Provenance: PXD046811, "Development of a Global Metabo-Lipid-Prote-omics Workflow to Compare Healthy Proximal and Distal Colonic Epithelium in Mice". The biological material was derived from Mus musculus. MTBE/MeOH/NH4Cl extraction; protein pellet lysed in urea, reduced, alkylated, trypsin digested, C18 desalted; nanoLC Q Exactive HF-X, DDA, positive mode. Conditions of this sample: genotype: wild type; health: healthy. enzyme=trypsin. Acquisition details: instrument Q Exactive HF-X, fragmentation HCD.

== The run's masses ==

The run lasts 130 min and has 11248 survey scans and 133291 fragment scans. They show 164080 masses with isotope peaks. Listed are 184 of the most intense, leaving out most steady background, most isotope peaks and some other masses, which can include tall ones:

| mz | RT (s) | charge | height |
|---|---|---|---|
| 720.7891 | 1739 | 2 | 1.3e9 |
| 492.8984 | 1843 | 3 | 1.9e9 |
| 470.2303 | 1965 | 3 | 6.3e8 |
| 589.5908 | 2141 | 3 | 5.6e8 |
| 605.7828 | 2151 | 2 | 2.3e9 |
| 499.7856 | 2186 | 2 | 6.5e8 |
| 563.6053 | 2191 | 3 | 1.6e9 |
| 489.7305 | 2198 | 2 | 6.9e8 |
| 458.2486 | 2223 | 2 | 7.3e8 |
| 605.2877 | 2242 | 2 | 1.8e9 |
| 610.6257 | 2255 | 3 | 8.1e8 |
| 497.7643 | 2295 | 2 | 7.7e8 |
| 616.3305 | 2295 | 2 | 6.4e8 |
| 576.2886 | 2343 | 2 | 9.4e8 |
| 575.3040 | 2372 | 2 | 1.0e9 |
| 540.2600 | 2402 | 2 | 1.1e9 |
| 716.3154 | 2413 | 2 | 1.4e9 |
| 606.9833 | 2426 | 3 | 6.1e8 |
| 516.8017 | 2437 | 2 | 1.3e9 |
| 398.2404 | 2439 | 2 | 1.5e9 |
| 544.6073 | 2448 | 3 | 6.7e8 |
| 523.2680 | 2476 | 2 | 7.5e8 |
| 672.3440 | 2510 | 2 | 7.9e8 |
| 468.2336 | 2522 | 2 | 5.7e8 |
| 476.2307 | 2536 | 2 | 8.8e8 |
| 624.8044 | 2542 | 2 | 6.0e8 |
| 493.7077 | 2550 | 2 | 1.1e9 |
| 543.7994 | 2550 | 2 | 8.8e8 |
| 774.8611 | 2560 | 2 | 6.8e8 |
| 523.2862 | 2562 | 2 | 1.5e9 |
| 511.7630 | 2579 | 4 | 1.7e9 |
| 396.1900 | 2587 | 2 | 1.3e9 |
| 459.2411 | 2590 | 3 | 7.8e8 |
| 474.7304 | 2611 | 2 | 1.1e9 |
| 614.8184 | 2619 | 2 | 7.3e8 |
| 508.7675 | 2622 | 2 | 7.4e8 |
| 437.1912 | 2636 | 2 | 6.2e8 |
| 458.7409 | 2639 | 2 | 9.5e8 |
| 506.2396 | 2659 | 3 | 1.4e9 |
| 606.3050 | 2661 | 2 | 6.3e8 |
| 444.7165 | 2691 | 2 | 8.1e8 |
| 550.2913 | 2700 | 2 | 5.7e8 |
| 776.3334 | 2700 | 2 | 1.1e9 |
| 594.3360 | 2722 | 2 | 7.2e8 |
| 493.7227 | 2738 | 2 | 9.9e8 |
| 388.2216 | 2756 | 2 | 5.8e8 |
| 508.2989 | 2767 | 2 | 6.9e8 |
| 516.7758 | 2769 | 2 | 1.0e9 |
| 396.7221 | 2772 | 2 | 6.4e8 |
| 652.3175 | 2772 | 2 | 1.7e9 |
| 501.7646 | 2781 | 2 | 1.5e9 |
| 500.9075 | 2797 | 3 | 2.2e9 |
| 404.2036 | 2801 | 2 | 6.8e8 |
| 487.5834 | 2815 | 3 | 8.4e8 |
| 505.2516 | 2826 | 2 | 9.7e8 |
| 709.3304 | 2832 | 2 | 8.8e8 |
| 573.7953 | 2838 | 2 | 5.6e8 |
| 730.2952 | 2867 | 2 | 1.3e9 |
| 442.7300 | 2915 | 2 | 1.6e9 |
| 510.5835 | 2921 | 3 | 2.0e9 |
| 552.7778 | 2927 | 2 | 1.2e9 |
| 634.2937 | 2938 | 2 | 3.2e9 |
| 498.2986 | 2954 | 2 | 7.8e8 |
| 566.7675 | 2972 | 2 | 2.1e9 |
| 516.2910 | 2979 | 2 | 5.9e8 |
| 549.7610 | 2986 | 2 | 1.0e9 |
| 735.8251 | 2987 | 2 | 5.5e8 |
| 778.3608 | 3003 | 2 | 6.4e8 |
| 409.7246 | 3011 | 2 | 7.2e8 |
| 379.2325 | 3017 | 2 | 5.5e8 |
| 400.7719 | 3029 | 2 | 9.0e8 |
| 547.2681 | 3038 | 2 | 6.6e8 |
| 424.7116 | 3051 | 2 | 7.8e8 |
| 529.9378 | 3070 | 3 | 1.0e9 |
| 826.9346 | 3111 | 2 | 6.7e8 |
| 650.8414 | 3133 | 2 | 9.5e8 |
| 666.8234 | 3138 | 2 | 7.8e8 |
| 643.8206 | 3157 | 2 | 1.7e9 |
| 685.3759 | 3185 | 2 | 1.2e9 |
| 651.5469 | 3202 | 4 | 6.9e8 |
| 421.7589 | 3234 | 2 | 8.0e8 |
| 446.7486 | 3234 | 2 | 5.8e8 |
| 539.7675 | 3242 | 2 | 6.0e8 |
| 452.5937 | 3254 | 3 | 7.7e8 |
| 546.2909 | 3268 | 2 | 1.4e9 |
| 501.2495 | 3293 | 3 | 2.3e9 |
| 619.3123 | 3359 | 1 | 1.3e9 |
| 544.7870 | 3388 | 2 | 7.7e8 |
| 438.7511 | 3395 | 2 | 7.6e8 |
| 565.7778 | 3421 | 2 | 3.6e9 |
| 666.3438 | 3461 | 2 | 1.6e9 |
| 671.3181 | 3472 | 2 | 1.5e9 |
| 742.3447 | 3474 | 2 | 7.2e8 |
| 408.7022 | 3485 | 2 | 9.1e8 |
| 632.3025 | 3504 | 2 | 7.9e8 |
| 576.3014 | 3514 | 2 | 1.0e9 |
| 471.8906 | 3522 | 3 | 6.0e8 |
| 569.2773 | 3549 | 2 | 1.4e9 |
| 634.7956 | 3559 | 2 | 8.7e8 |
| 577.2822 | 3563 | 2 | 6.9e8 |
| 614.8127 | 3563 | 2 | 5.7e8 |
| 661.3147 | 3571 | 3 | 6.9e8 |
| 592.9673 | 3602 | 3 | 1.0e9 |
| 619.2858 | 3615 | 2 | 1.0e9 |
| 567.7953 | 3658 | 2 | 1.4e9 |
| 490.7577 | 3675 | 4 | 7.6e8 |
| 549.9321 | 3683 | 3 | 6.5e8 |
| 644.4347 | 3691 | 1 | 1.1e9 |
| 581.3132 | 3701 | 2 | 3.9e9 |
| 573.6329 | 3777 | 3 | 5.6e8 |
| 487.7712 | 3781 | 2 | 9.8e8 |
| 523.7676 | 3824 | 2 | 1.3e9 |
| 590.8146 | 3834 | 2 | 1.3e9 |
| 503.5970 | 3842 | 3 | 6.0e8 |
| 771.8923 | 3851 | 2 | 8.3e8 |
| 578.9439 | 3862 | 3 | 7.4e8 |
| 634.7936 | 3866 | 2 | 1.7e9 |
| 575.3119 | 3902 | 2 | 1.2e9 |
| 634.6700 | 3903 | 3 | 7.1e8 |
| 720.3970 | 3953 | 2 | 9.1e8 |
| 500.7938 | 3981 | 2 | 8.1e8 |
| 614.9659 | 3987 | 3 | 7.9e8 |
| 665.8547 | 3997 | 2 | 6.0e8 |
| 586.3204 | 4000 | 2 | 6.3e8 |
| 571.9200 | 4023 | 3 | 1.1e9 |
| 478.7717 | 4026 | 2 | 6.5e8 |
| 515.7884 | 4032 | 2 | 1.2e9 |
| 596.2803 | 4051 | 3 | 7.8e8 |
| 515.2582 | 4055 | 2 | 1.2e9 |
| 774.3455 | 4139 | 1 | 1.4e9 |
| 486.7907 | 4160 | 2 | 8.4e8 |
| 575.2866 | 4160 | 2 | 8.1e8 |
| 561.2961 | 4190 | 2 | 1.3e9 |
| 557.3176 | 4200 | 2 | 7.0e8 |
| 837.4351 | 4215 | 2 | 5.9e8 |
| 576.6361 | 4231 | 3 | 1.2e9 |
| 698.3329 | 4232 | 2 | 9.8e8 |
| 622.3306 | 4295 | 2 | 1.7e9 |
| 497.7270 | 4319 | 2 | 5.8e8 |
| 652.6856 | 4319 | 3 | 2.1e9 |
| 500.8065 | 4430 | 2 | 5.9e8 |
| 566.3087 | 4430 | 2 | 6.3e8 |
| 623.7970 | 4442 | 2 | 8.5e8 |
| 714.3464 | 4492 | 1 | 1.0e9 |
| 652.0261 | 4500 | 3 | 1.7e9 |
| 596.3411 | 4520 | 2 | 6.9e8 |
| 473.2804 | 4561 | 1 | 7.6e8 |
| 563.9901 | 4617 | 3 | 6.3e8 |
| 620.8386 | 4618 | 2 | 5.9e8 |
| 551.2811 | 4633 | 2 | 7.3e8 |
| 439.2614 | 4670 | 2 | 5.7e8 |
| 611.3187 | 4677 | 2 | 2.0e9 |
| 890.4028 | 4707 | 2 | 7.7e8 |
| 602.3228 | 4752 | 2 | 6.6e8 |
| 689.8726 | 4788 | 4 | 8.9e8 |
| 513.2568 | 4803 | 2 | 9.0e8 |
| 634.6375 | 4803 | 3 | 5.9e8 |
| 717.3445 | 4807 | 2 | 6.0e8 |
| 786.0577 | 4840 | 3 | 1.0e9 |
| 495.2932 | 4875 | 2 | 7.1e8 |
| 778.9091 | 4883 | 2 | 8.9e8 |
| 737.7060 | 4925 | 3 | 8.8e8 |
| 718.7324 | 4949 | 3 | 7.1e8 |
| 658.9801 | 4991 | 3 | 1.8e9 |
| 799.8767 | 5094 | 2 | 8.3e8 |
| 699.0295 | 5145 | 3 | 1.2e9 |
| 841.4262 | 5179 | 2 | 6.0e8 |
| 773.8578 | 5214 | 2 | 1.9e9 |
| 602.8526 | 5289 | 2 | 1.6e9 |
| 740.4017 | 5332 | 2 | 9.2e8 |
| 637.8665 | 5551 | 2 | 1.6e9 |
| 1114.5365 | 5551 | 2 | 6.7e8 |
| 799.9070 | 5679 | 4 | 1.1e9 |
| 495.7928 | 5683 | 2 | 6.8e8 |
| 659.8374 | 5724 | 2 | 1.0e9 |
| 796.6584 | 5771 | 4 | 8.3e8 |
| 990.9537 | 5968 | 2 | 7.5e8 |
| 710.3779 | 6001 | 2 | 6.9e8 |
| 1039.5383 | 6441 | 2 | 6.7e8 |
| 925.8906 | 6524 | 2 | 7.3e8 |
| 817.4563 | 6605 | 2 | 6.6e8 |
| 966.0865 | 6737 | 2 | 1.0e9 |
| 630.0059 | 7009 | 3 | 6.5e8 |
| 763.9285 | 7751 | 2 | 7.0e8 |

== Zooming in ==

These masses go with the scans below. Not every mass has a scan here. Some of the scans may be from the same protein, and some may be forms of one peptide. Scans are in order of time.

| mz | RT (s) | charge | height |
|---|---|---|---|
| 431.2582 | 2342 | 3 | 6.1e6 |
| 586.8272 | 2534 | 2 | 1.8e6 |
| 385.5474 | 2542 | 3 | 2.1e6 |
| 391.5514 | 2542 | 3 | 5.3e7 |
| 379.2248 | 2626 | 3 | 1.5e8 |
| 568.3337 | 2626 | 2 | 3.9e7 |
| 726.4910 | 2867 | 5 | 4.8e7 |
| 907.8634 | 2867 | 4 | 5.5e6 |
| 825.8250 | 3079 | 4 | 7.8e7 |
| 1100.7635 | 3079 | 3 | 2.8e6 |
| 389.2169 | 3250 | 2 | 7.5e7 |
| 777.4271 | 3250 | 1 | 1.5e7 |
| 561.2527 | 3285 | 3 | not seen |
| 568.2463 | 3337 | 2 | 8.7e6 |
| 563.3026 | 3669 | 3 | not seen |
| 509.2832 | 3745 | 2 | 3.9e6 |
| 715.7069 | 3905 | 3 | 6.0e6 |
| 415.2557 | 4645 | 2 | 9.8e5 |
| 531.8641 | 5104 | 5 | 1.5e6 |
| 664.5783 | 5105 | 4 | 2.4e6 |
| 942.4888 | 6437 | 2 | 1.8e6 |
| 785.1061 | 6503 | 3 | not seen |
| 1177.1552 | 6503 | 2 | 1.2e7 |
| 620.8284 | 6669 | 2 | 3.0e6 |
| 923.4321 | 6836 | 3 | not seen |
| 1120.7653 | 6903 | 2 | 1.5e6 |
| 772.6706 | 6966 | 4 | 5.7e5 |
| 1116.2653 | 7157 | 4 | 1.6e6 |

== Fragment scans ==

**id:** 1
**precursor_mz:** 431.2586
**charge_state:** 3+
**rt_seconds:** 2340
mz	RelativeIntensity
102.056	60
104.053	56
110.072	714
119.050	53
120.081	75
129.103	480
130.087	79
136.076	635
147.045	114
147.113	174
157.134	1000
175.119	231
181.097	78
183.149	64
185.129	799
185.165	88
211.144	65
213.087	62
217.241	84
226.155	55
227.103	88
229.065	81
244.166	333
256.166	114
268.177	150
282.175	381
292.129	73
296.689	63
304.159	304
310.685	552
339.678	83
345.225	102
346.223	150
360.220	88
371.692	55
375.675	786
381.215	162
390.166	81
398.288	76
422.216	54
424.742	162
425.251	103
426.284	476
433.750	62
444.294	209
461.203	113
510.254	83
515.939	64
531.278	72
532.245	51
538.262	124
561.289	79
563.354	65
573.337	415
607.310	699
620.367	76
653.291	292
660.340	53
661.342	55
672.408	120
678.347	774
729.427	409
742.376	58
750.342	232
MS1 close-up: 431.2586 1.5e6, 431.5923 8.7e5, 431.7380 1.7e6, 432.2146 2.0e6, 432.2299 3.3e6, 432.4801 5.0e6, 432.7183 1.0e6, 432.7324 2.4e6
Matched peaks:
- y1 +R, 175.119
- y3 +AV, 345.225
- y4 +V, 444.294
- y5 +E, 573.337
- y6 +V, 672.408
- y7 +G, 729.427
- y8++ +H, 433.750
- b4, 426.284
- b5++ +H, 282.175
- b6 +G, 620.367
- b6++, 310.685
- b7++ +V, 360.220
- b8++ +E, 424.742
- a4, 398.288
- prec-H2O+++, 425.251
- immonium E, 102.056
- immonium H, 110.072
Candidates, best first:
* RVVAHGVEVAVR (prob. 99%)

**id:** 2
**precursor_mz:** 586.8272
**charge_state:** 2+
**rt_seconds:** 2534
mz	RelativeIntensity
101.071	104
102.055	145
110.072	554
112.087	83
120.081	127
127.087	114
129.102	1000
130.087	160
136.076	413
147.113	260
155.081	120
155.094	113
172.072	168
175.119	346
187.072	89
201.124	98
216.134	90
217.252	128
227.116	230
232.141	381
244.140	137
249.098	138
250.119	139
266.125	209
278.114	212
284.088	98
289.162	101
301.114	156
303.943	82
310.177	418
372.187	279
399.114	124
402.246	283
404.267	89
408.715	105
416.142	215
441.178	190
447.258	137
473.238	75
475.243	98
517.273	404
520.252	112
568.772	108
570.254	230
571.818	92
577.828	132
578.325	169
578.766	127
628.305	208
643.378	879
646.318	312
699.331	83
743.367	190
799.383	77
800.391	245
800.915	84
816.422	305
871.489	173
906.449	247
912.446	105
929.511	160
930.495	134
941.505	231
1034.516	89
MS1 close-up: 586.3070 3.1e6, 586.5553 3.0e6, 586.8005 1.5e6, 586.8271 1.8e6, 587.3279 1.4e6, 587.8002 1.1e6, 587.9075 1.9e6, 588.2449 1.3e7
Matched peaks:
- y1 +R, 175.119
- y2 +G, 232.141
- y8, 816.422
- y8++, 408.715
- y9 +L, 929.511
- b2 +SR, 244.140
- b9, 941.505
- b2-NH3, 227.116
- immonium E, 102.055
- immonium R-NH3, 112.087
Candidates, best first:
* SRLPASLSEGR (prob. 90%)

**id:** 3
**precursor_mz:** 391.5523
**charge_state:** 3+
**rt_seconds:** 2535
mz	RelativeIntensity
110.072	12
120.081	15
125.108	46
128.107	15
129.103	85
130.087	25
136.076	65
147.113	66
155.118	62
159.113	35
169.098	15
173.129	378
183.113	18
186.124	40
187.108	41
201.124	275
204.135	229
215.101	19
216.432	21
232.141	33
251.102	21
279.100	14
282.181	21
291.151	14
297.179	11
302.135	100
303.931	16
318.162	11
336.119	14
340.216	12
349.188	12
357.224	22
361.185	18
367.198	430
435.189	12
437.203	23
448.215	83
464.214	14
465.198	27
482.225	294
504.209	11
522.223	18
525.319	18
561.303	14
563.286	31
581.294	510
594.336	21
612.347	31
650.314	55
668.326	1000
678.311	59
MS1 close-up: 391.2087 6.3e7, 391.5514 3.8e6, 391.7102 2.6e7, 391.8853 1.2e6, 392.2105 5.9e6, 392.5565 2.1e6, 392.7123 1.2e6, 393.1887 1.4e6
Matched peaks:
- y2 +GR, 232.141
- y3 +E, 361.185
- y4 +S, 448.215
- y5 +L, 561.303
- b3 +SRL, 357.224
- b5 +PA, 525.319
- b6 +S, 612.347
- b6-H2O, 594.336
Candidates, best first:
* SRLPASLSEGR (prob. 90%)

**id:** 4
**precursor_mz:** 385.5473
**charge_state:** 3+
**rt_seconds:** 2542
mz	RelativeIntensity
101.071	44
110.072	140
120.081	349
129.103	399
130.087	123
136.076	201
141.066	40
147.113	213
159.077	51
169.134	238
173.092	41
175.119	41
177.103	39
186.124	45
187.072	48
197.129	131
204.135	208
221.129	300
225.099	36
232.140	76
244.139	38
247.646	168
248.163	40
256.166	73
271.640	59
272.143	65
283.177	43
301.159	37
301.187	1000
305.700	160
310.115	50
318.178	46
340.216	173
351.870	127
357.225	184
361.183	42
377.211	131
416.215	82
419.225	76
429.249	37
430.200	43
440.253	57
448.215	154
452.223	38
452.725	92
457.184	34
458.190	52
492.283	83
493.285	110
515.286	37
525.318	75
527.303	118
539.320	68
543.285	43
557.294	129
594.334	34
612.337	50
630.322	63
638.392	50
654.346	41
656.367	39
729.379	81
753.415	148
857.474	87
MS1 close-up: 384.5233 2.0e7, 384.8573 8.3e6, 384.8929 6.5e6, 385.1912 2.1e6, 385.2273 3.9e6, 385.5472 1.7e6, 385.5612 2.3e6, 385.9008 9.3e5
Matched peaks:
- y1 +R, 175.119
- y2 +G, 232.140
- y3 +E, 361.183
- y4 +S(-18.01), 430.200
- y5 +L, 543.285
- y5++, 272.143
- y6 +S, 630.322
- b2 +SR, 244.139
- b3 +L, 357.225
- b5 +PA, 525.318
- b6 +S, 612.337
- b6-H2O, 594.334
Candidates, best first:
* SRLPASLS(-18.01)EGR (prob. 20%)
* SRLPAS(-18.01)LSEGR (prob. 10%)
Same sequence; the site is what is uncertain.

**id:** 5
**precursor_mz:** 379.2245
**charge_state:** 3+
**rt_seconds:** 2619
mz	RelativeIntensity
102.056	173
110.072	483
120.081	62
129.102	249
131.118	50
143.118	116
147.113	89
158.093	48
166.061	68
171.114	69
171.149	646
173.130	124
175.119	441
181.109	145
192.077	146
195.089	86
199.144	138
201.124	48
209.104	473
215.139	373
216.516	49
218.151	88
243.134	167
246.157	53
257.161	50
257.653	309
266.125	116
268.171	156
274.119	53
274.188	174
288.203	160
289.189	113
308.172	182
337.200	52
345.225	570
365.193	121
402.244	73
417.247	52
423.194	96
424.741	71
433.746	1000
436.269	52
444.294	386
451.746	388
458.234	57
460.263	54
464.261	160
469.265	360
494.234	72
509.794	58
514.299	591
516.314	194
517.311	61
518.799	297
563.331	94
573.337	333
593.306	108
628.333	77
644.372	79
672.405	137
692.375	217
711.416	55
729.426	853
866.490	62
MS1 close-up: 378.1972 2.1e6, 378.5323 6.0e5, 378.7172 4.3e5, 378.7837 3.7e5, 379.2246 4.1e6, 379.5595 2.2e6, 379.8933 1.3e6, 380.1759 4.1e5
Against scan 1, this peptide measures about 156.10 Da lighter. The peaks in common include that scan's y1, y3, y4, y5, y6, y7 and y8++. Shifted by that mass: scan 1's b6 to 464.261 (b5 here).
Matched peaks:
- y1 +R, 175.119
- y2 +V, 274.188
- y3 +A, 345.225
- y4 +V, 444.294
- y5 +E, 573.337
- y6 +V, 672.405
- y7 +G, 729.426
- y8 +H, 866.490
- y8++, 433.746
- y9++ +A, 469.265
- y10++ +V, 518.799
- b2 +VV, 199.144
- b5 +AHG, 464.261
- b6 +V, 563.331
- b7 +E, 692.375
- y1-NH3, 158.093
- y2-NH3, 257.161
- y7-H2O, 711.416
- y8-H2O++, 424.741
- y9-H2O++, 460.263
- y10-H2O++, 509.794
- a2, 171.149
- a5, 436.269
- int VA-CO, 143.118
- int VA, 171.114
- int AH-CO, 181.109
- int HG, 195.089
- int AH, 209.104
- int AHG, 266.125
- int VAH, 308.172
- int VAHG, 365.193
- immonium E, 102.056
- immonium H, 110.072
Candidates, best first:
* VVAHGVEVAVR (prob. 99%)

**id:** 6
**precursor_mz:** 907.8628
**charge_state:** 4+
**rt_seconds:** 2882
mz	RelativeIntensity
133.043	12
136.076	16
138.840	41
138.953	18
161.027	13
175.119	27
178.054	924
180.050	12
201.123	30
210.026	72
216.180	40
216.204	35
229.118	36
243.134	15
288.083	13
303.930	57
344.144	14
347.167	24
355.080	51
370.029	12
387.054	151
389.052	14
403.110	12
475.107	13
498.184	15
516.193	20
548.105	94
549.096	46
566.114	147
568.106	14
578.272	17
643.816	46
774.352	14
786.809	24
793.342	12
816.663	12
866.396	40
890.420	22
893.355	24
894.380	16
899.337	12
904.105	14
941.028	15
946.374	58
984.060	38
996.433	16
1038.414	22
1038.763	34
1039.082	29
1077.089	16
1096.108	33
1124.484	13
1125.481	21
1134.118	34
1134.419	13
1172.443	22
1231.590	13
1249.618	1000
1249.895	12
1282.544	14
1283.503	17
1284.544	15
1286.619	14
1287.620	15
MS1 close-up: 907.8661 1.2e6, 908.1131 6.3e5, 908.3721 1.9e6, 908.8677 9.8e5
Matched peaks:
- y1 +R, 175.119
- y3 +GD, 347.167
- y11, 1286.619
- y11++, 643.816
- y13++ +C(+57.02)T, 774.352
- y15++ +PS, 866.396
- y24+++, 946.374
- y25+++ +L, 984.060
- y26+++ +Y, 1038.414
- y29+++ +DGD, 1134.118
- y30+++ +D, 1172.443
- b2 +LD, 229.118
- b3 +D, 344.144
- b5 +GD, 516.193
- b5-H2O, 498.184
- a2, 201.123
- immonium C(cam), 133.043
- immonium Y, 136.076
- y11 isotope, 1287.620
Candidates, best first:
* LDDGDYLC(+57.02)DDGC(+57.02)HNSC(+57.02)PSC(+57.02)TPGQTQHYKGDR (prob. 90%)

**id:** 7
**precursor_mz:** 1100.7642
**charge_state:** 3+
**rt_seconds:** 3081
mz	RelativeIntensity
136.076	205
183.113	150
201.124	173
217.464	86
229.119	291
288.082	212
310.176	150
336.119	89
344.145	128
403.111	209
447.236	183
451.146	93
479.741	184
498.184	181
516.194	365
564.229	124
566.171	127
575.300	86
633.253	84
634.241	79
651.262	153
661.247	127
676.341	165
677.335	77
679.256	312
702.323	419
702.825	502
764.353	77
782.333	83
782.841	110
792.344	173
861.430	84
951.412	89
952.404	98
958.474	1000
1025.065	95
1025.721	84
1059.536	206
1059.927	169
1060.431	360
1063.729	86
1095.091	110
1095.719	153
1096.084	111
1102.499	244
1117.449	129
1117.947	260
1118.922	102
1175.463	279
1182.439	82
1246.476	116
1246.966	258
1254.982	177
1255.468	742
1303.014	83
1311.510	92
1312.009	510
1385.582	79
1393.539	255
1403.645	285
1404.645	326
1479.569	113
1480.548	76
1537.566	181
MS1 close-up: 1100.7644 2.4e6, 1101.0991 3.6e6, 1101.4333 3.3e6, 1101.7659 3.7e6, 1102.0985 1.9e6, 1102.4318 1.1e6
Relative to scan 6, this peptide measures about 328.15 Da lighter. The peaks in common include scan 6's b2, b3 and b5. Shifted by that mass, divided by the ion's charge: that scan's y11 to 958.474 (y8 here), y11++ to 479.741 (y8++ here), y15++ to 702.323 (y12++ here).
Matched peaks:
- y2 +YK, 310.176
- y3 +H, 447.236
- y4 +Q, 575.300
- y5 +T, 676.341
- y7 +GQ, 861.430
- y8 +P, 958.474
- y8++, 479.741
- y9 +T, 1059.536
- y12 +PSC(+57.02), 1403.645
- y12++, 702.323
- y13++ +C(+57.02), 782.333
- y16++ +HNS, 951.412
- y18++ +GC(+57.02), 1059.927
- y19++ +D, 1117.449
- y21++ +C(+57.02)D, 1254.982
- y22++ +L, 1311.510
- b2 +LD, 229.119
- b3 +D, 344.145
- b5 +GD, 516.194
- b6 +Y, 679.256
- b7 +L, 792.344
- b10 +C(+57.02)DD, 1182.439
- y21-NH3++, 1246.476
- y22-NH3++, 1303.014
- b5-H2O, 498.184
- b6-H2O, 661.247
- a2, 201.124
- a6, 651.262
- a7, 764.353
- prec-NH3+++, 1095.091
- int DDG, 288.082
- int GDY, 336.119
- int DDGD, 403.111
- int DGDY, 451.146
- immonium Y, 136.076
- y12++ isotope, 702.825
- y13++ isotope, 782.841
- y18++ isotope, 1060.431
- y19++ isotope, 1117.947
- y12 isotope, 1404.645
Candidates, best first:
* LDDGDYLC(+57.02)DDGC(+57.02)HNSC(+57.02)PSC(+57.02)TPGQTQHYK (prob. 99%)

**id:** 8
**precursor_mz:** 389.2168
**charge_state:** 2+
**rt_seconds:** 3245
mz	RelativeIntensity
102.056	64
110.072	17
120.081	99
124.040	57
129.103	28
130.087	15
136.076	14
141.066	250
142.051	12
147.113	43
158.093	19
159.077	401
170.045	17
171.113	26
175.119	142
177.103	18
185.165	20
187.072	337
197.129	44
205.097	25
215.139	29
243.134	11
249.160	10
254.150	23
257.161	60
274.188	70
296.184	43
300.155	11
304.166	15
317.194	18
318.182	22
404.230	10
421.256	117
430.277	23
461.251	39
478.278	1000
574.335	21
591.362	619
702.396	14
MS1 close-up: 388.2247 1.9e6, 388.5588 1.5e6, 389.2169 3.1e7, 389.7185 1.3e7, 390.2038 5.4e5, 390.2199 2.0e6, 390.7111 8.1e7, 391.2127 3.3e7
Matched peaks:
- y1 +R, 175.119
- y2 +V, 274.188
- y3 +F, 421.256
- y4 +G, 478.278
- y5 +I, 591.362
- y5++, 296.184
- b2 +GE, 187.072
- b3 +I, 300.155
- y1-NH3, 158.093
- y2-NH3, 257.161
- y3-NH3, 404.230
- y4-NH3, 461.251
- y5-NH3, 574.335
- y6-H2O, 702.396
- a2, 159.077
- int IG, 171.113
- int GF-CO, 177.103
- int GF, 205.097
- int EI-CO, 215.139
- int EI, 243.134
- int GFV, 304.166
- int IGF, 318.182
- immonium E, 102.056
- immonium F, 120.081
Candidates, best first:
* GEIGFVR (prob. 99%)

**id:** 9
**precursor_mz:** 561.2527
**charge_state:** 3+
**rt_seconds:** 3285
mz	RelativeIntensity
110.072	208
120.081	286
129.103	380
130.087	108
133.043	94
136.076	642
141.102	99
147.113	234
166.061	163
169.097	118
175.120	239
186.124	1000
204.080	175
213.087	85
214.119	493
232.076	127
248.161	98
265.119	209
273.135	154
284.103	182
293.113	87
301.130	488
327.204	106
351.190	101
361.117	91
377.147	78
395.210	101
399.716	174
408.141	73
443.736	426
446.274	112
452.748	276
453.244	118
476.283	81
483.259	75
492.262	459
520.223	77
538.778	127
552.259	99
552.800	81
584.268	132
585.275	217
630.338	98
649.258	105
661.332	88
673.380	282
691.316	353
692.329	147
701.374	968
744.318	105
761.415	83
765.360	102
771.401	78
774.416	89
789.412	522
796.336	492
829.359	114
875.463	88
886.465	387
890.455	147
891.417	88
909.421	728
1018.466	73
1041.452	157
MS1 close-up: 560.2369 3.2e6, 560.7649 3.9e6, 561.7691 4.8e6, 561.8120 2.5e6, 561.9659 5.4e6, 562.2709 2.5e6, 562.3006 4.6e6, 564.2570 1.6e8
Matched peaks:
- y1 +R, 175.120
- y4 +MFM, 584.268
- y9, 1041.452
- y10++ +K, 585.275
- y12++ +PD, 691.316
- b2 +YH, 301.130
- a2, 273.135
- immonium H, 110.072
- immonium F, 120.081
- immonium Y, 136.076
Candidates, best first:
* YHPDKGGDEVMFMR (prob. 90%)
Another precursor seems to contribute: TARPFGAPPPTDSTLR (3+, m/z 561.96): y4 476.283, b6 630.338, b7 701.374, y7 789.412, y8 886.465

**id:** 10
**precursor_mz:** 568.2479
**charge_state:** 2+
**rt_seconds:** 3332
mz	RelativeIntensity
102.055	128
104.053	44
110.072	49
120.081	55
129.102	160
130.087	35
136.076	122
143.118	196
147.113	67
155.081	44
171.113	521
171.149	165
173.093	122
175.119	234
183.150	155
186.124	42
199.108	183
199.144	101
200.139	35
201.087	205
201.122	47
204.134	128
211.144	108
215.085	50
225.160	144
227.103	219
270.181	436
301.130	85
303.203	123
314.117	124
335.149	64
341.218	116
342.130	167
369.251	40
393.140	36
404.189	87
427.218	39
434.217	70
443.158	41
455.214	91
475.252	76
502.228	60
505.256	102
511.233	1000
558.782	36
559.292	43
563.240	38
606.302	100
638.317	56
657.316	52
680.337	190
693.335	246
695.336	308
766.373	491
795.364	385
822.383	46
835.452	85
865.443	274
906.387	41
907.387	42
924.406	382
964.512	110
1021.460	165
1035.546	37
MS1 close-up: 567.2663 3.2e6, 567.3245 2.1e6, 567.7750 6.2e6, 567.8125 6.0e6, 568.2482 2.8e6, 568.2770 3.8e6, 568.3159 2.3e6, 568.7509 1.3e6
Matched peaks:
- y1 +R, 175.119
- y2 +C(+57.02), 335.149
- y3 +V, 434.217
- y4 +A, 505.256
- y5 +T, 606.302
- y6 +S, 693.335
- y7 +E, 822.383
- b3 +C(+39.99)VA, 314.117
- b4 +E, 443.158
- a2, 215.085
- immonium E, 102.055
Candidates, best first:
* C(+39.99)VAESTAVC(+57.02)R (prob. 40%)

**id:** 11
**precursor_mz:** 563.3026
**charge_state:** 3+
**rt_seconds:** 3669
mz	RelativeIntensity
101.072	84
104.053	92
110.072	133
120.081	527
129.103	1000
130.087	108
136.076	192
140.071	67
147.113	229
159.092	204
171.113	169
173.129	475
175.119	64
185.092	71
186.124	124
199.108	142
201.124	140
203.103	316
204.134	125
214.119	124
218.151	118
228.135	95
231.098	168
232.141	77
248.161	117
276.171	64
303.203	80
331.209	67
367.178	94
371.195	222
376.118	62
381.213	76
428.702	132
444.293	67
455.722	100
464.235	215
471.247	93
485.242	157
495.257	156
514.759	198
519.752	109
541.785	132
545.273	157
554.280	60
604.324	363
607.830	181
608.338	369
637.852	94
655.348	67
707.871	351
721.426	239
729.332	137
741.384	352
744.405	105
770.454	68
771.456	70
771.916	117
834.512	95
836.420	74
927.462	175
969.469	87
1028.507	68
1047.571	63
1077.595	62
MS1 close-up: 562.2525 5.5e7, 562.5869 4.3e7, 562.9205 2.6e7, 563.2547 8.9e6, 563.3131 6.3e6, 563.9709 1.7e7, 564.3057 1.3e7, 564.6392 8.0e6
Matched peaks:
- y1 +K, 147.113
- y2 +G, 204.134
- y3 +V, 303.203
- y8, 770.454
- b2 +TV, 201.124
- y1-H2O, 129.103
- y1-NH3, 130.087
- y2-H2O, 186.124
- a2, 173.129
- immonium Q, 101.072
- immonium F, 120.081
Candidates, best first:
* TVN(+0.98)VVQFEPNKGAVGK (prob. 40%)
* TVNVVQ(+0.98)FEPNKGAVGK (prob. 35%)
Same sequence; the site is what is uncertain.

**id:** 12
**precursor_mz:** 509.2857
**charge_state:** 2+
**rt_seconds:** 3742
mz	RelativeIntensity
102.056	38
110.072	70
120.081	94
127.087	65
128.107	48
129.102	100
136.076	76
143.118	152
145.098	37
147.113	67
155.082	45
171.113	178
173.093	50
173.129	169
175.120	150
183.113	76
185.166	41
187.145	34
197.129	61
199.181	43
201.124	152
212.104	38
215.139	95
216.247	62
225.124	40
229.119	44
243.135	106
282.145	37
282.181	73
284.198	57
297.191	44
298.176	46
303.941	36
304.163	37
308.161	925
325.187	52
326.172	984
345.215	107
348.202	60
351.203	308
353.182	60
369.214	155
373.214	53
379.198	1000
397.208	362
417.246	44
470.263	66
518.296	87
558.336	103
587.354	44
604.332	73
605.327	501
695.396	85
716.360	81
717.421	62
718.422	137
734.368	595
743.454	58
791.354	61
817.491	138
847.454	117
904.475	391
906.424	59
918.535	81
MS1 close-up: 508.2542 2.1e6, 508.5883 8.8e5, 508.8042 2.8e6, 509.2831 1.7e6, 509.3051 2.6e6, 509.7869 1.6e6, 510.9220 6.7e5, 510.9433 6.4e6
Matched peaks:
- y1 +R, 175.120
- y2 +E, 304.163
- y3 +L, 417.246
- y4 +T, 518.296
- y5 +S, 605.327
- y6 +E, 734.368
- y7 +I, 847.454
- y8 +G, 904.475
- b2 +LG, 171.113
- b3 +I, 284.198
- y6-H2O, 716.360
- a2, 143.118
- immonium E, 102.056
Candidates, best first:
* LGIESTLER (prob. 99%)

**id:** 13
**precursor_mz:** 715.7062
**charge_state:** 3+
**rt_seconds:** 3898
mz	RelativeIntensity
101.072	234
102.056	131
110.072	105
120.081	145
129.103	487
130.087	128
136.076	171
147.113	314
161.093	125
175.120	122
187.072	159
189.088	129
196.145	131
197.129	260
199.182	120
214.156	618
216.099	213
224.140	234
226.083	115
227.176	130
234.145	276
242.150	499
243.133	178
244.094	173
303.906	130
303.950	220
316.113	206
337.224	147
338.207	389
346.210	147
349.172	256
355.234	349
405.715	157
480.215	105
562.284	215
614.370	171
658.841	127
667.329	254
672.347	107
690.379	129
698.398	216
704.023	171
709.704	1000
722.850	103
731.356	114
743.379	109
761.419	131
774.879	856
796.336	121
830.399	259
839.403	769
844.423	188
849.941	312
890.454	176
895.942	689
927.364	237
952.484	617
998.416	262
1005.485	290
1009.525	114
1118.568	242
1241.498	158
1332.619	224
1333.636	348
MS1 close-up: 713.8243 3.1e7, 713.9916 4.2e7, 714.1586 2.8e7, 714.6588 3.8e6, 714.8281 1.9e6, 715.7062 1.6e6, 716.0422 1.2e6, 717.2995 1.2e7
Matched peaks:
- y1 +K, 147.113
- y3 +AQ, 346.210
- y5 +SE, 562.284
- y6 +K, 690.379
- y7 +A, 761.419
- y8 +E, 890.454
- y9 +D, 1005.485
- y10 +L, 1118.568
- y12++ +SQ, 667.329
- y13++ +Q, 731.356
- y14++ +S, 774.879
- y15++ +E, 839.403
- y16++ +L, 895.942
- y17++ +L, 952.484
- b2 +QL, 242.150
- b3 +L, 355.234
- y1-H2O, 129.103
- y1-NH3, 130.087
- y13-NH3++, 722.850
- y15-H2O++, 830.399
- b2-H2O, 224.140
- b3-H2O, 337.224
- b3-NH3, 338.207
- b9-H2O, 1009.525
- a1, 101.072
- a2, 214.156
- prec-H2O+++, 709.704
- int LL-CO, 199.182
- int SQ, 216.099
- int LL, 227.176
- int LE, 243.133
- int DEA, 316.113
- immonium E, 102.056
Candidates, best first:
* QLLLESQSQLDEAKSEAQK (prob. 99%)

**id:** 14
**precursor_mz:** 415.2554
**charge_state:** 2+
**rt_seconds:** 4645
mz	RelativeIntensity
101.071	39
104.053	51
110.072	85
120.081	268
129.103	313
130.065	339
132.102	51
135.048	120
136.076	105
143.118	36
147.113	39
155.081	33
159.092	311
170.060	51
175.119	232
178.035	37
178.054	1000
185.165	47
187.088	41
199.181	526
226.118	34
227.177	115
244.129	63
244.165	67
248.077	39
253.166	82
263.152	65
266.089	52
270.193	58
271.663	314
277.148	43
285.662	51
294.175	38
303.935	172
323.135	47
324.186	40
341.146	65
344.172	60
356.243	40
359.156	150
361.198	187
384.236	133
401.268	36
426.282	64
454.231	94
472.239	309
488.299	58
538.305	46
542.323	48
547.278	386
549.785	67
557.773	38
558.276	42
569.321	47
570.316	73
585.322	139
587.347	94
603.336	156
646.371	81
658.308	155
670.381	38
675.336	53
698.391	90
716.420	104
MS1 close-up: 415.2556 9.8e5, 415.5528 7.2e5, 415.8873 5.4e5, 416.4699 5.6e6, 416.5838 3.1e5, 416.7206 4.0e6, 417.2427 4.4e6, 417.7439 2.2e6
Matched peaks:
- y1 +I, 132.102
- y5, 603.336
- y6 +L, 716.420
- b2 +IL, 227.177
- b5 +DDK, 585.322
- a2, 199.181
Candidates, best first:
* ILDDKLI (prob. 85%)
Another precursor seems to contribute: LRNWQWWR (3+, m/z 415.55): y1 175.119, b2 270.193, y2 361.198, b3 384.236, y3 547.278, b4 570.316, y4 675.336

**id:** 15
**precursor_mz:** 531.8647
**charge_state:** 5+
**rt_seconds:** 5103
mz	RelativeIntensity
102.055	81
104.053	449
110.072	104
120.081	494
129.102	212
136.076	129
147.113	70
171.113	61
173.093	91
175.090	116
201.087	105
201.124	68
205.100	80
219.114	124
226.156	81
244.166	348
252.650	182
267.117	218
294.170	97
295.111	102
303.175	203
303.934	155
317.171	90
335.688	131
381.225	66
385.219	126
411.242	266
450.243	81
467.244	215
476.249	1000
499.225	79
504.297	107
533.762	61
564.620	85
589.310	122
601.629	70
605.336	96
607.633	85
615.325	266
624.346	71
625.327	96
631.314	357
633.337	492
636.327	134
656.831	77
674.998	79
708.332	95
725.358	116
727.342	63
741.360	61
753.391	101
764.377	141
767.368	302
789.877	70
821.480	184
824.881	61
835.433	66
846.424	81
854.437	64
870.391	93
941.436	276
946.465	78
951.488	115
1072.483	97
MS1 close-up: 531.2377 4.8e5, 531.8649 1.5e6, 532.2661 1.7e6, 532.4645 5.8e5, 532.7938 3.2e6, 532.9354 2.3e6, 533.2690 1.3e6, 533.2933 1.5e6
Matched peaks:
- y1 +K, 147.113
- y2 +P, 244.166
- y3 +H, 381.225
- y5 +KD, 624.346
- y6 +E, 753.391
- y7 +T, 854.437
- y8 +P, 951.488
- y8++, 476.249
- y9++ +D, 533.762
- y11++ +FV, 656.831
- y12++ +H, 725.358
- y13++ +E, 789.877
- y14++ +I, 846.424
- y14+++, 564.620
- y15+++ +E, 607.633
- y16++ +A, 946.465
- y16+++, 631.314
- y17+++ +M, 674.998
- b3 +VRE, 385.219
- b5 +FT, 633.337
- b5++, 317.171
- b6 +M, 764.377
- y1-H2O, 129.102
- y2-H2O, 226.156
- y8-H2O++, 467.244
- b5-H2O, 615.325
- int AE-CO, 173.093
- int AE, 201.087
- int PTEKDH, 708.332
- immonium E, 102.055
- immonium M, 104.053
- immonium H, 110.072
- immonium F, 120.081
Candidates, best first:
* VREFTMAEIEHFVDPTEKDHPK (prob. 99%)

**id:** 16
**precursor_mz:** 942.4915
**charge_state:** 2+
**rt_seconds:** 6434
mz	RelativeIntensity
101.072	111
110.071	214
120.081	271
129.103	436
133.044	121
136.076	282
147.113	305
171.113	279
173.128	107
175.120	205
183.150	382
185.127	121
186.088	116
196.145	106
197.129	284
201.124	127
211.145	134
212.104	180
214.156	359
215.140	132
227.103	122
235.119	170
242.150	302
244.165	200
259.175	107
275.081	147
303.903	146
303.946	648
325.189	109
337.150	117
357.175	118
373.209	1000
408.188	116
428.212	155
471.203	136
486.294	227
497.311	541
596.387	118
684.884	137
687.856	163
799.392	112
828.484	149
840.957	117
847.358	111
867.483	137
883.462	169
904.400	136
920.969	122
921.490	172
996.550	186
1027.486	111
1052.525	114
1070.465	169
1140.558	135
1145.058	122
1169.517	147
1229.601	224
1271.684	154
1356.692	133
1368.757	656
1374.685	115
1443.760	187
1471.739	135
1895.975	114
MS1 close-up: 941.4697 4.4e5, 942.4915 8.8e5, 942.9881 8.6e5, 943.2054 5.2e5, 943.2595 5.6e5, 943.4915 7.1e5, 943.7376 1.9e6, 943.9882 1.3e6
Matched peaks:
- y1 +K, 147.113
- y3 +PE, 373.209
- y4 +L, 486.294
- y7 +TQL, 828.484
- y12, 1368.757
- y12++, 684.884
- b2 +GL, 171.113
- b3 +A, 242.150
- y1-H2O, 129.103
- a3, 214.156
- immonium Q, 101.072
- immonium C(cam), 133.044
Candidates, best first:
* GLAC(+57.02)NPGC(+57.02)IITQLLPEK (prob. 99%)

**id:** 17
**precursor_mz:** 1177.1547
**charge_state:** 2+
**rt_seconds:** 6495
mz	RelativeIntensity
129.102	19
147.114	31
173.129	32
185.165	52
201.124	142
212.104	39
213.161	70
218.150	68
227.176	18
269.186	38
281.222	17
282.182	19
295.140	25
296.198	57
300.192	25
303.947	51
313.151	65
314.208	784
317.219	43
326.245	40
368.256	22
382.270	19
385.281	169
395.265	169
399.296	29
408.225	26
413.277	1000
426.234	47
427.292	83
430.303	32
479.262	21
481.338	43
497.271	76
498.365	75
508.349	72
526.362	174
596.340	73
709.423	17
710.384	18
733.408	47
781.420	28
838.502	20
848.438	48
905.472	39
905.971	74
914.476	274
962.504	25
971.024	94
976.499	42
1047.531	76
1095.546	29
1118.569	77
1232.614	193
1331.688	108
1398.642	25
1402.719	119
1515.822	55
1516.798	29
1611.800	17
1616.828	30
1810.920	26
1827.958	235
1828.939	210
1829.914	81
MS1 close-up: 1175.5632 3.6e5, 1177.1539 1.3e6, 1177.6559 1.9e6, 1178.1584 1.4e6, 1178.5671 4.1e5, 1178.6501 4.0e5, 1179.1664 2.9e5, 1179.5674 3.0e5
Matched peaks:
- y1 +K, 147.114
- y2 +A, 218.150
- y3 +V, 317.219
- y4 +L, 430.303
- y7 +STD, 733.408
- y8 +D, 848.438
- y9 +Q, 976.499
- y10 +A, 1047.531
- y11 +A, 1118.569
- y12 +N, 1232.614
- y13 +V, 1331.688
- y14 +A, 1402.719
- y15 +L, 1515.822
- y18 +PNT, 1827.958
- y18++, 914.476
- y19++ +I, 971.024
- b2 +SL, 201.124
- b3 +L, 314.208
- b4 +V, 413.277
- b5 +I, 526.362
- b8 +PNT, 838.502
- y1-H2O, 129.102
- y3-NH3, 300.192
- y18-NH3, 1810.920
- y18-H2O++, 905.472
- y18-NH3++, 905.971
- y19-NH3++, 962.504
- b3-H2O, 296.198
- b4-H2O, 395.265
- b5-H2O, 508.349
- a2, 173.129
- a4, 385.281
- a5, 498.365
- int LV-CO, 185.165
- int PN, 212.104
- int LV, 213.161
- int LL, 227.176
- int PNT-H2O, 295.140
- int PNT, 313.151
- int LLV, 326.245
- int IPNT, 426.234
- int PNTLA, 497.271
- int PNTLAV, 596.340
Candidates, best first:
* SLLVIPNTLAVNAAQDSTDLVAK (prob. 99%)

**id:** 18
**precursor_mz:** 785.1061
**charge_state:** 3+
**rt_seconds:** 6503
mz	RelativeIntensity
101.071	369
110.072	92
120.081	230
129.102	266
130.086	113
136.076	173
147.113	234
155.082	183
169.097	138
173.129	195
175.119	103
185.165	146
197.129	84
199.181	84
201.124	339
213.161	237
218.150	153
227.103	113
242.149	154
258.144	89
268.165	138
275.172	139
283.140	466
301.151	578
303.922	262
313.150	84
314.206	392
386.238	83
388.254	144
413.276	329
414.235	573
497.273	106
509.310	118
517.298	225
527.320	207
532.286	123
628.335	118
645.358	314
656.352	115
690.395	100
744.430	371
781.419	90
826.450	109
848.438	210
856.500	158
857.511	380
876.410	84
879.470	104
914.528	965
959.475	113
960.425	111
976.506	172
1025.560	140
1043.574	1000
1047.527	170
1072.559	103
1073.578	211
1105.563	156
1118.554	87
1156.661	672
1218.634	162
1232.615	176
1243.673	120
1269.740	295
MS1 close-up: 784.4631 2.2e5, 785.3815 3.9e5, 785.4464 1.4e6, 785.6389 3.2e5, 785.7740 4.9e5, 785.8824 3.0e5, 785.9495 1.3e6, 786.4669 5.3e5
Same neutral mass as scan 17, in a different charge state and at about the same time. Recurring here: that scan's b3, b4, y1, y2, y8, y9, y10 and y12.
Matched peaks:
- y1 +K, 147.113
- y2 +A, 218.150
- y8, 848.438
- y9 +Q, 976.506
- y10 +A, 1047.527
- y12 +NA, 1232.615
- b2 +SL, 201.124
- b3 +L, 314.206
- b4 +V, 413.276
- y1-H2O, 129.102
- y1-NH3, 130.086
- y5-H2O, 527.320
- y9-NH3, 959.475
- a2, 173.129
- int PNT, 313.150
- int PNTLA, 497.273
- immonium Q, 101.071
Candidates, best first:
* SLLVIPNTLAVNAAQDSTDLVAK (prob. 90%)

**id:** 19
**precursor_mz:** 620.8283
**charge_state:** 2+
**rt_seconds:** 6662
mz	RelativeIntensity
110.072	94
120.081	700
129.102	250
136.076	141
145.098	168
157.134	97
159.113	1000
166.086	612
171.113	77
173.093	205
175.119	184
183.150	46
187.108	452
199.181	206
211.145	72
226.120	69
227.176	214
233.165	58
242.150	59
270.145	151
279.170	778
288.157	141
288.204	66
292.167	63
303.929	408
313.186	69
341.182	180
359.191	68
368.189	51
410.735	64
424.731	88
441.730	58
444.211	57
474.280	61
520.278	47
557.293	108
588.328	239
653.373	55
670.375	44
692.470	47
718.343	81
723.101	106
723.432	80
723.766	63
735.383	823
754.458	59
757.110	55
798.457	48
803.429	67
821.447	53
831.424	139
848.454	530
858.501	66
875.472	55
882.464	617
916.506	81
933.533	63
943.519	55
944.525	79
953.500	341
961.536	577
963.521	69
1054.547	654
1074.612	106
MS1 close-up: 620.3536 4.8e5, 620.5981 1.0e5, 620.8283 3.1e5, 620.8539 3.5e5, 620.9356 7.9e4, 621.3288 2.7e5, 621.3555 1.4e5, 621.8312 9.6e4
Matched peaks:
- y1 +R, 175.119
- y2 +L, 288.204
- y3 +W, 474.280
- y4 +N, 588.328
- y5 +F, 735.383
- y6 +F, 882.464
- y6++, 441.730
- y7 +A, 953.500
- y8 +T, 1054.547
- b2 +SV, 187.108
- b3 +T, 288.157
- b4 +A, 359.191
- b3-H2O, 270.145
- b4-H2O, 341.182
- a2, 159.113
- int TA-CO, 145.098
- int TA, 173.093
- immonium F, 120.081
Candidates, best first:
* SVTAFFNWLR (prob. 99%)

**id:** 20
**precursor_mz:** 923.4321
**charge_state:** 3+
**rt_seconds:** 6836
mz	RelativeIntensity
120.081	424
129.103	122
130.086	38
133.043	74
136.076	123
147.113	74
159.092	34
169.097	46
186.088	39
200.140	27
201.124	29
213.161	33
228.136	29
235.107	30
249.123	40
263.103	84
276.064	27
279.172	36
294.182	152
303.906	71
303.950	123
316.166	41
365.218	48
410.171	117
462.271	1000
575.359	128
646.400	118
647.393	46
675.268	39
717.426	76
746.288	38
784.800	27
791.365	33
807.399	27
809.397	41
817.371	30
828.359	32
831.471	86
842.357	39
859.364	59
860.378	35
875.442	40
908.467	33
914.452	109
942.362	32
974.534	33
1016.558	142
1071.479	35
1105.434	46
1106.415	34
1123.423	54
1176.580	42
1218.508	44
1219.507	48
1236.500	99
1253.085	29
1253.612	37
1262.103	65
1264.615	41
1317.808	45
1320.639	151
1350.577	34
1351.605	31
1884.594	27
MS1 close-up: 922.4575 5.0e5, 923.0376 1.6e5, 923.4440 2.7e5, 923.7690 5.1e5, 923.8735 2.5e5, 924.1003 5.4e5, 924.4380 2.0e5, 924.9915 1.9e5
Matched peaks:
- y1 +K, 147.113
- y2 +F, 294.182
- y3 +A, 365.218
- y4 +P, 462.271
- y5 +L, 575.359
- y6 +A, 646.400
- y7 +A, 717.426
- y8 +N, 831.471
- y10 +GQ, 1016.558
- y11 +C(+57.02), 1176.580
- y13 +GS, 1320.639
- y23++, 1253.612
- b2 +FD, 263.103
- b3 +F, 410.171
- b9, 1123.423
- b10 +L, 1236.500
- y1-H2O, 129.103
- y1-NH3, 130.086
- b8-H2O, 942.362
- b10-H2O, 1218.508
- a2, 235.107
- int PA, 169.097
- int GQ, 186.088
- int LV, 213.161
- int PAF, 316.166
- immonium F, 120.081
- immonium C(cam), 133.043
- immonium Y, 136.076
- b10-H2O isotope, 1219.507
Candidates, best first:
* FDFMGTC(+57.02)TYLLVGSC(+57.02)GQNAALPAFK (prob. 99%)

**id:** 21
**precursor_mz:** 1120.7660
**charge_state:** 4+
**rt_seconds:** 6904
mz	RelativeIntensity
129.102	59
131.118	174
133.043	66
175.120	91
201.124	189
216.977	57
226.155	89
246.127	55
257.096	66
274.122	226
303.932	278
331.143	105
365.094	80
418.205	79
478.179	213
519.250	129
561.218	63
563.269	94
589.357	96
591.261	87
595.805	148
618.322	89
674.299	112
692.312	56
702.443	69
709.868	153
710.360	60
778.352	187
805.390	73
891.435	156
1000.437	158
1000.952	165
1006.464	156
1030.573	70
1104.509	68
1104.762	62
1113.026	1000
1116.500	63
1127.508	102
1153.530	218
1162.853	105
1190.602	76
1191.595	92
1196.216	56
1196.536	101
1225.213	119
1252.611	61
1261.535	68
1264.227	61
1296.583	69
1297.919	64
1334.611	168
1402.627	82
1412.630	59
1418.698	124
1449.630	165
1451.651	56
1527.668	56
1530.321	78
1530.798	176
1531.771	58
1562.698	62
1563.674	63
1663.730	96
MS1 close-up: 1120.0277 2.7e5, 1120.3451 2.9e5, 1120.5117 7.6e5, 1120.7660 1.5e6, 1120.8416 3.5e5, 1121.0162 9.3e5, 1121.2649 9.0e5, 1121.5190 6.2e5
Matched peaks:
- y1 +R, 175.120
- y4 +GGE, 418.205
- y5 +T, 519.250
- y6 +V, 618.322
- y7 +C(+57.02), 778.352
- y8 +L, 891.435
- y9 +D, 1006.464
- y10 +F, 1153.530
- y11 +V, 1252.611
- y12 +C(+57.02), 1412.630
- y13 +D, 1527.668
- y17++, 1000.437
- y19++ +PK, 1113.026
- y31+++, 1196.216
- y32+++ +S, 1225.213
- y34+++ +TL, 1296.583
- b2 +LC(+57.02), 274.122
- b3 +G, 331.143
- b4 +M(+15.99), 478.179
- b5 +L, 591.261
- b6 +T, 692.312
- b7 +L, 805.390
- b20++, 1127.508
- b25++, 1418.698
- b31+++, 1196.536
- y19-NH3++, 1104.509
- b6-H2O, 674.299
- a2, 246.127
- a5, 563.269
- int LS, 201.124
- int PK, 226.155
- int C(+57.02)GM(+15.99), 365.094
- immonium C(cam), 133.043
Candidates, best first:
* LC(+57.02)GM(+15.99)LTLSTGPFSAC(+57.02)HEFLDPKPFLDDC(+57.02)VFDLC(+57.02)VTGGER as its M+2 isotope (prob. 99%)

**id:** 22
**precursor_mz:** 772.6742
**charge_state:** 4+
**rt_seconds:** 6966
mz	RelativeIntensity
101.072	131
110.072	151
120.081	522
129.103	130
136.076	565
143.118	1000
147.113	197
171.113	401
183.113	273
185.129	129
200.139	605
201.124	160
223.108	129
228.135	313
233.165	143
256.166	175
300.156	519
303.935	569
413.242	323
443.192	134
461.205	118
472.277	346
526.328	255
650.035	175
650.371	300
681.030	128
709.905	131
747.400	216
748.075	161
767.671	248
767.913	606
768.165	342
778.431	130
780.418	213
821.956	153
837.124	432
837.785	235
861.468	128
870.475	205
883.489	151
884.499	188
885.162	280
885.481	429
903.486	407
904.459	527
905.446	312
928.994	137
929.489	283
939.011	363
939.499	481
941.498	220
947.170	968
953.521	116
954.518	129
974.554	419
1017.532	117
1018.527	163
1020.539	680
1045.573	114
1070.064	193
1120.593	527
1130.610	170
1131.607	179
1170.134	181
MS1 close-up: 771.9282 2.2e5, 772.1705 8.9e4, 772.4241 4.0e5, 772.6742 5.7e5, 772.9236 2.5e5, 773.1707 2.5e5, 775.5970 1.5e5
Matched peaks:
- y13++, 709.905
- y14++ +H, 778.431
- y15++ +S, 821.956
- y16++ +Y, 903.486
- y17++ +A, 939.011
- y18++ +Y, 1020.539
- y19++ +V, 1070.064
- y20++ +T, 1120.593
- y21++ +V, 1170.134
- y21+++, 780.418
- y23+++ +GL, 837.124
- y26+++ +SYV, 953.521
- b2 +QV, 228.135
- b7, 747.400
- b4-NH3, 461.205
- b19-H2O++, 1018.527
- a1, 101.072
- a2, 200.139
- prec-H2O++++, 767.671
- prec-NH3++++, 767.913
- int GEI, 300.156
- immonium H, 110.072
- immonium F, 120.081
- immonium Y, 136.076
- prec-NH3++++ isotope, 768.165
Candidates, best first:
* QVSYVGLVTVYAYSHSVSLVRGEIGFVR as its M+2 isotope (prob. 90%)

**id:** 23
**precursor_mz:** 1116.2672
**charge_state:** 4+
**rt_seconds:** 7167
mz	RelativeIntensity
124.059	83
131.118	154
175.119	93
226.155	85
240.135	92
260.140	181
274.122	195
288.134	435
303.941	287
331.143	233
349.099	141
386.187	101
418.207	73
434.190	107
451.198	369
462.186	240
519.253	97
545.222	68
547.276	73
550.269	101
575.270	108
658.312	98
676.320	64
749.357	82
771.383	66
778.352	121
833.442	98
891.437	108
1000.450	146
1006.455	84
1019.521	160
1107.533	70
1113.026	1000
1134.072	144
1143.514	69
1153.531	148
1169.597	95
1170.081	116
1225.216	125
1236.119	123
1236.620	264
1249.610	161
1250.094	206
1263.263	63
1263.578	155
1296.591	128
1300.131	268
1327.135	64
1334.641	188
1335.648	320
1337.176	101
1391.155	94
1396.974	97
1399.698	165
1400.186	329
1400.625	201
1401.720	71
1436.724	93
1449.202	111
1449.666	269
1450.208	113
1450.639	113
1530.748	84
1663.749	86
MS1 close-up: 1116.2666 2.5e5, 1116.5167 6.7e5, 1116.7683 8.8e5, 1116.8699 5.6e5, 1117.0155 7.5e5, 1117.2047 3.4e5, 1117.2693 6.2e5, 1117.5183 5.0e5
Matched peaks:
- y1 +R, 175.119
- y4 +GGE, 418.207
- y5 +T, 519.253
- y7 +C(+57.02)V, 778.352
- y8 +L, 891.437
- y9 +D, 1006.455
- y10 +F, 1153.531
- y17++, 1000.450
- y19++ +PK, 1113.026
- y29+++, 1143.514
- y32+++ +STG, 1225.216
- y34+++ +TL, 1296.591
- y37+++ +GML, 1396.974
- b2 +LC(+57.02), 274.122
- b3 +G, 331.143
- b4 +M, 462.186
- b5 +L, 575.270
- b6 +T, 676.320
- b6-H2O, 658.312
- b7-H2O, 771.383
- a4, 434.190
- a5, 547.276
- int C(+57.02)GM, 349.099
Candidates, best first:
* LC(+57.02)GMLTLSTGPFSAC(+57.02)HEFLDPKPFLDDC(+57.02)VFDLC(+57.02)VTGGER (prob. 90%)

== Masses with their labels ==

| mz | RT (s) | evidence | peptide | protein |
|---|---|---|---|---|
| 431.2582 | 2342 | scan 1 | RVVAHGVEVAVR | Fcgbp |
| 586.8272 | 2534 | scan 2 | SRLPASLSEGR | Fcgbp |
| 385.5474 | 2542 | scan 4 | SRLPASLS(-18.01)EGR (only a guess) | Fcgbp, if the peptide is right |
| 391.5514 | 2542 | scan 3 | SRLPASLSEGR | Fcgbp |
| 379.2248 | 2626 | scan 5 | VVAHGVEVAVR | Fcgbp |
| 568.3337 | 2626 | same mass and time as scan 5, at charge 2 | VVAHGVEVAVR | Fcgbp |
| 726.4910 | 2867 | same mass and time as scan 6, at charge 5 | LDDGDYLC(+57.02)DDGC(+57.02)HNSC(+57.02)PSC(+57.02)TPGQTQHYKGDR | Fcgbp |
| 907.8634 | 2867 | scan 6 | LDDGDYLC(+57.02)DDGC(+57.02)HNSC(+57.02)PSC(+57.02)TPGQTQHYKGDR | Fcgbp |
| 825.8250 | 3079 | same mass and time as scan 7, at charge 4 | LDDGDYLC(+57.02)DDGC(+57.02)HNSC(+57.02)PSC(+57.02)TPGQTQHYK | Fcgbp |
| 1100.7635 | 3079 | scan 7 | LDDGDYLC(+57.02)DDGC(+57.02)HNSC(+57.02)PSC(+57.02)TPGQTQHYK | Fcgbp |
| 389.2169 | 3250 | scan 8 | GEIGFVR | Fcgbp |
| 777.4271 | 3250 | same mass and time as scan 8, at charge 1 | GEIGFVR | Fcgbp |
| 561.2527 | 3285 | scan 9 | YHPDKGGDEVMFMR | Sec63 |
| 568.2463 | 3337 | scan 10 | C(+39.99)VAESTAVC(+57.02)R (only a guess) | Fcgbp, if the peptide is right |
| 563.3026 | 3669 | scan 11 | TVN(+0.98)VVQFEPNKGAVGK (only a guess) | Gars1, if the peptide is right |
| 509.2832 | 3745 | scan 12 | LGIESTLER | Eif4g1 |
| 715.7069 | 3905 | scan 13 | QLLLESQSQLDEAKSEAQK | Rrbp1 |
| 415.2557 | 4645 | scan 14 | ILDDKLI | Rad21 (or a close relative) |
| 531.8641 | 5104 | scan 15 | VREFTMAEIEHFVDPTEKDHPK | Gars1 |
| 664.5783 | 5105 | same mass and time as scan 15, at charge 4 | VREFTMAEIEHFVDPTEKDHPK | Gars1 |
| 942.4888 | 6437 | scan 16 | GLAC(+57.02)NPGC(+57.02)IITQLLPEK | Gla |
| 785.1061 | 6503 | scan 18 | SLLVIPNTLAVNAAQDSTDLVAK | Tcp1 |
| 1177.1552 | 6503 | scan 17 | SLLVIPNTLAVNAAQDSTDLVAK | Tcp1 |
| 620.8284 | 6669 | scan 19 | SVTAFFNWLR | Eif4g1 |
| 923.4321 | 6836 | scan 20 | FDFMGTC(+57.02)TYLLVGSC(+57.02)GQNAALPAFK | Fcgbp |
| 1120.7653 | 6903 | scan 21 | LC(+57.02)GM(+15.99)LTLSTGPFSAC(+57.02)HEFLDPKPFLDDC(+57.02)VFDLC(+57.02)VTGGER as its M+2 isotope | Fcgbp |
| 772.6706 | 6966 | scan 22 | QVSYVGLVTVYAYSHSVSLVRGEIGFVR as its M+2 isotope | Fcgbp |
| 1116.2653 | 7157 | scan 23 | LC(+57.02)GMLTLSTGPFSAC(+57.02)HEFLDPKPFLDDC(+57.02)VFDLC(+57.02)VTGGER | Fcgbp |

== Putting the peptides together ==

- Scans 1, 2, 3, 5, 6, 7, 8, 20, 21, 22 and 23: 9 peptides of Mucin-2 (Fcgbp, E9Q9C6). These scans cover residues 108-135, 141-151, 226-295, 464-488 and 508-519 of its 2583 residues. Scans 4 and 10 may belong here too.
- Scans 12 and 19: 2 peptides of Eukaryotic translation initiation factor 4 gamma 1 (Eif4g1, Q6NZJ6). These scans cover residues 1281-1289 and 1581-1590 of its 1600 residues.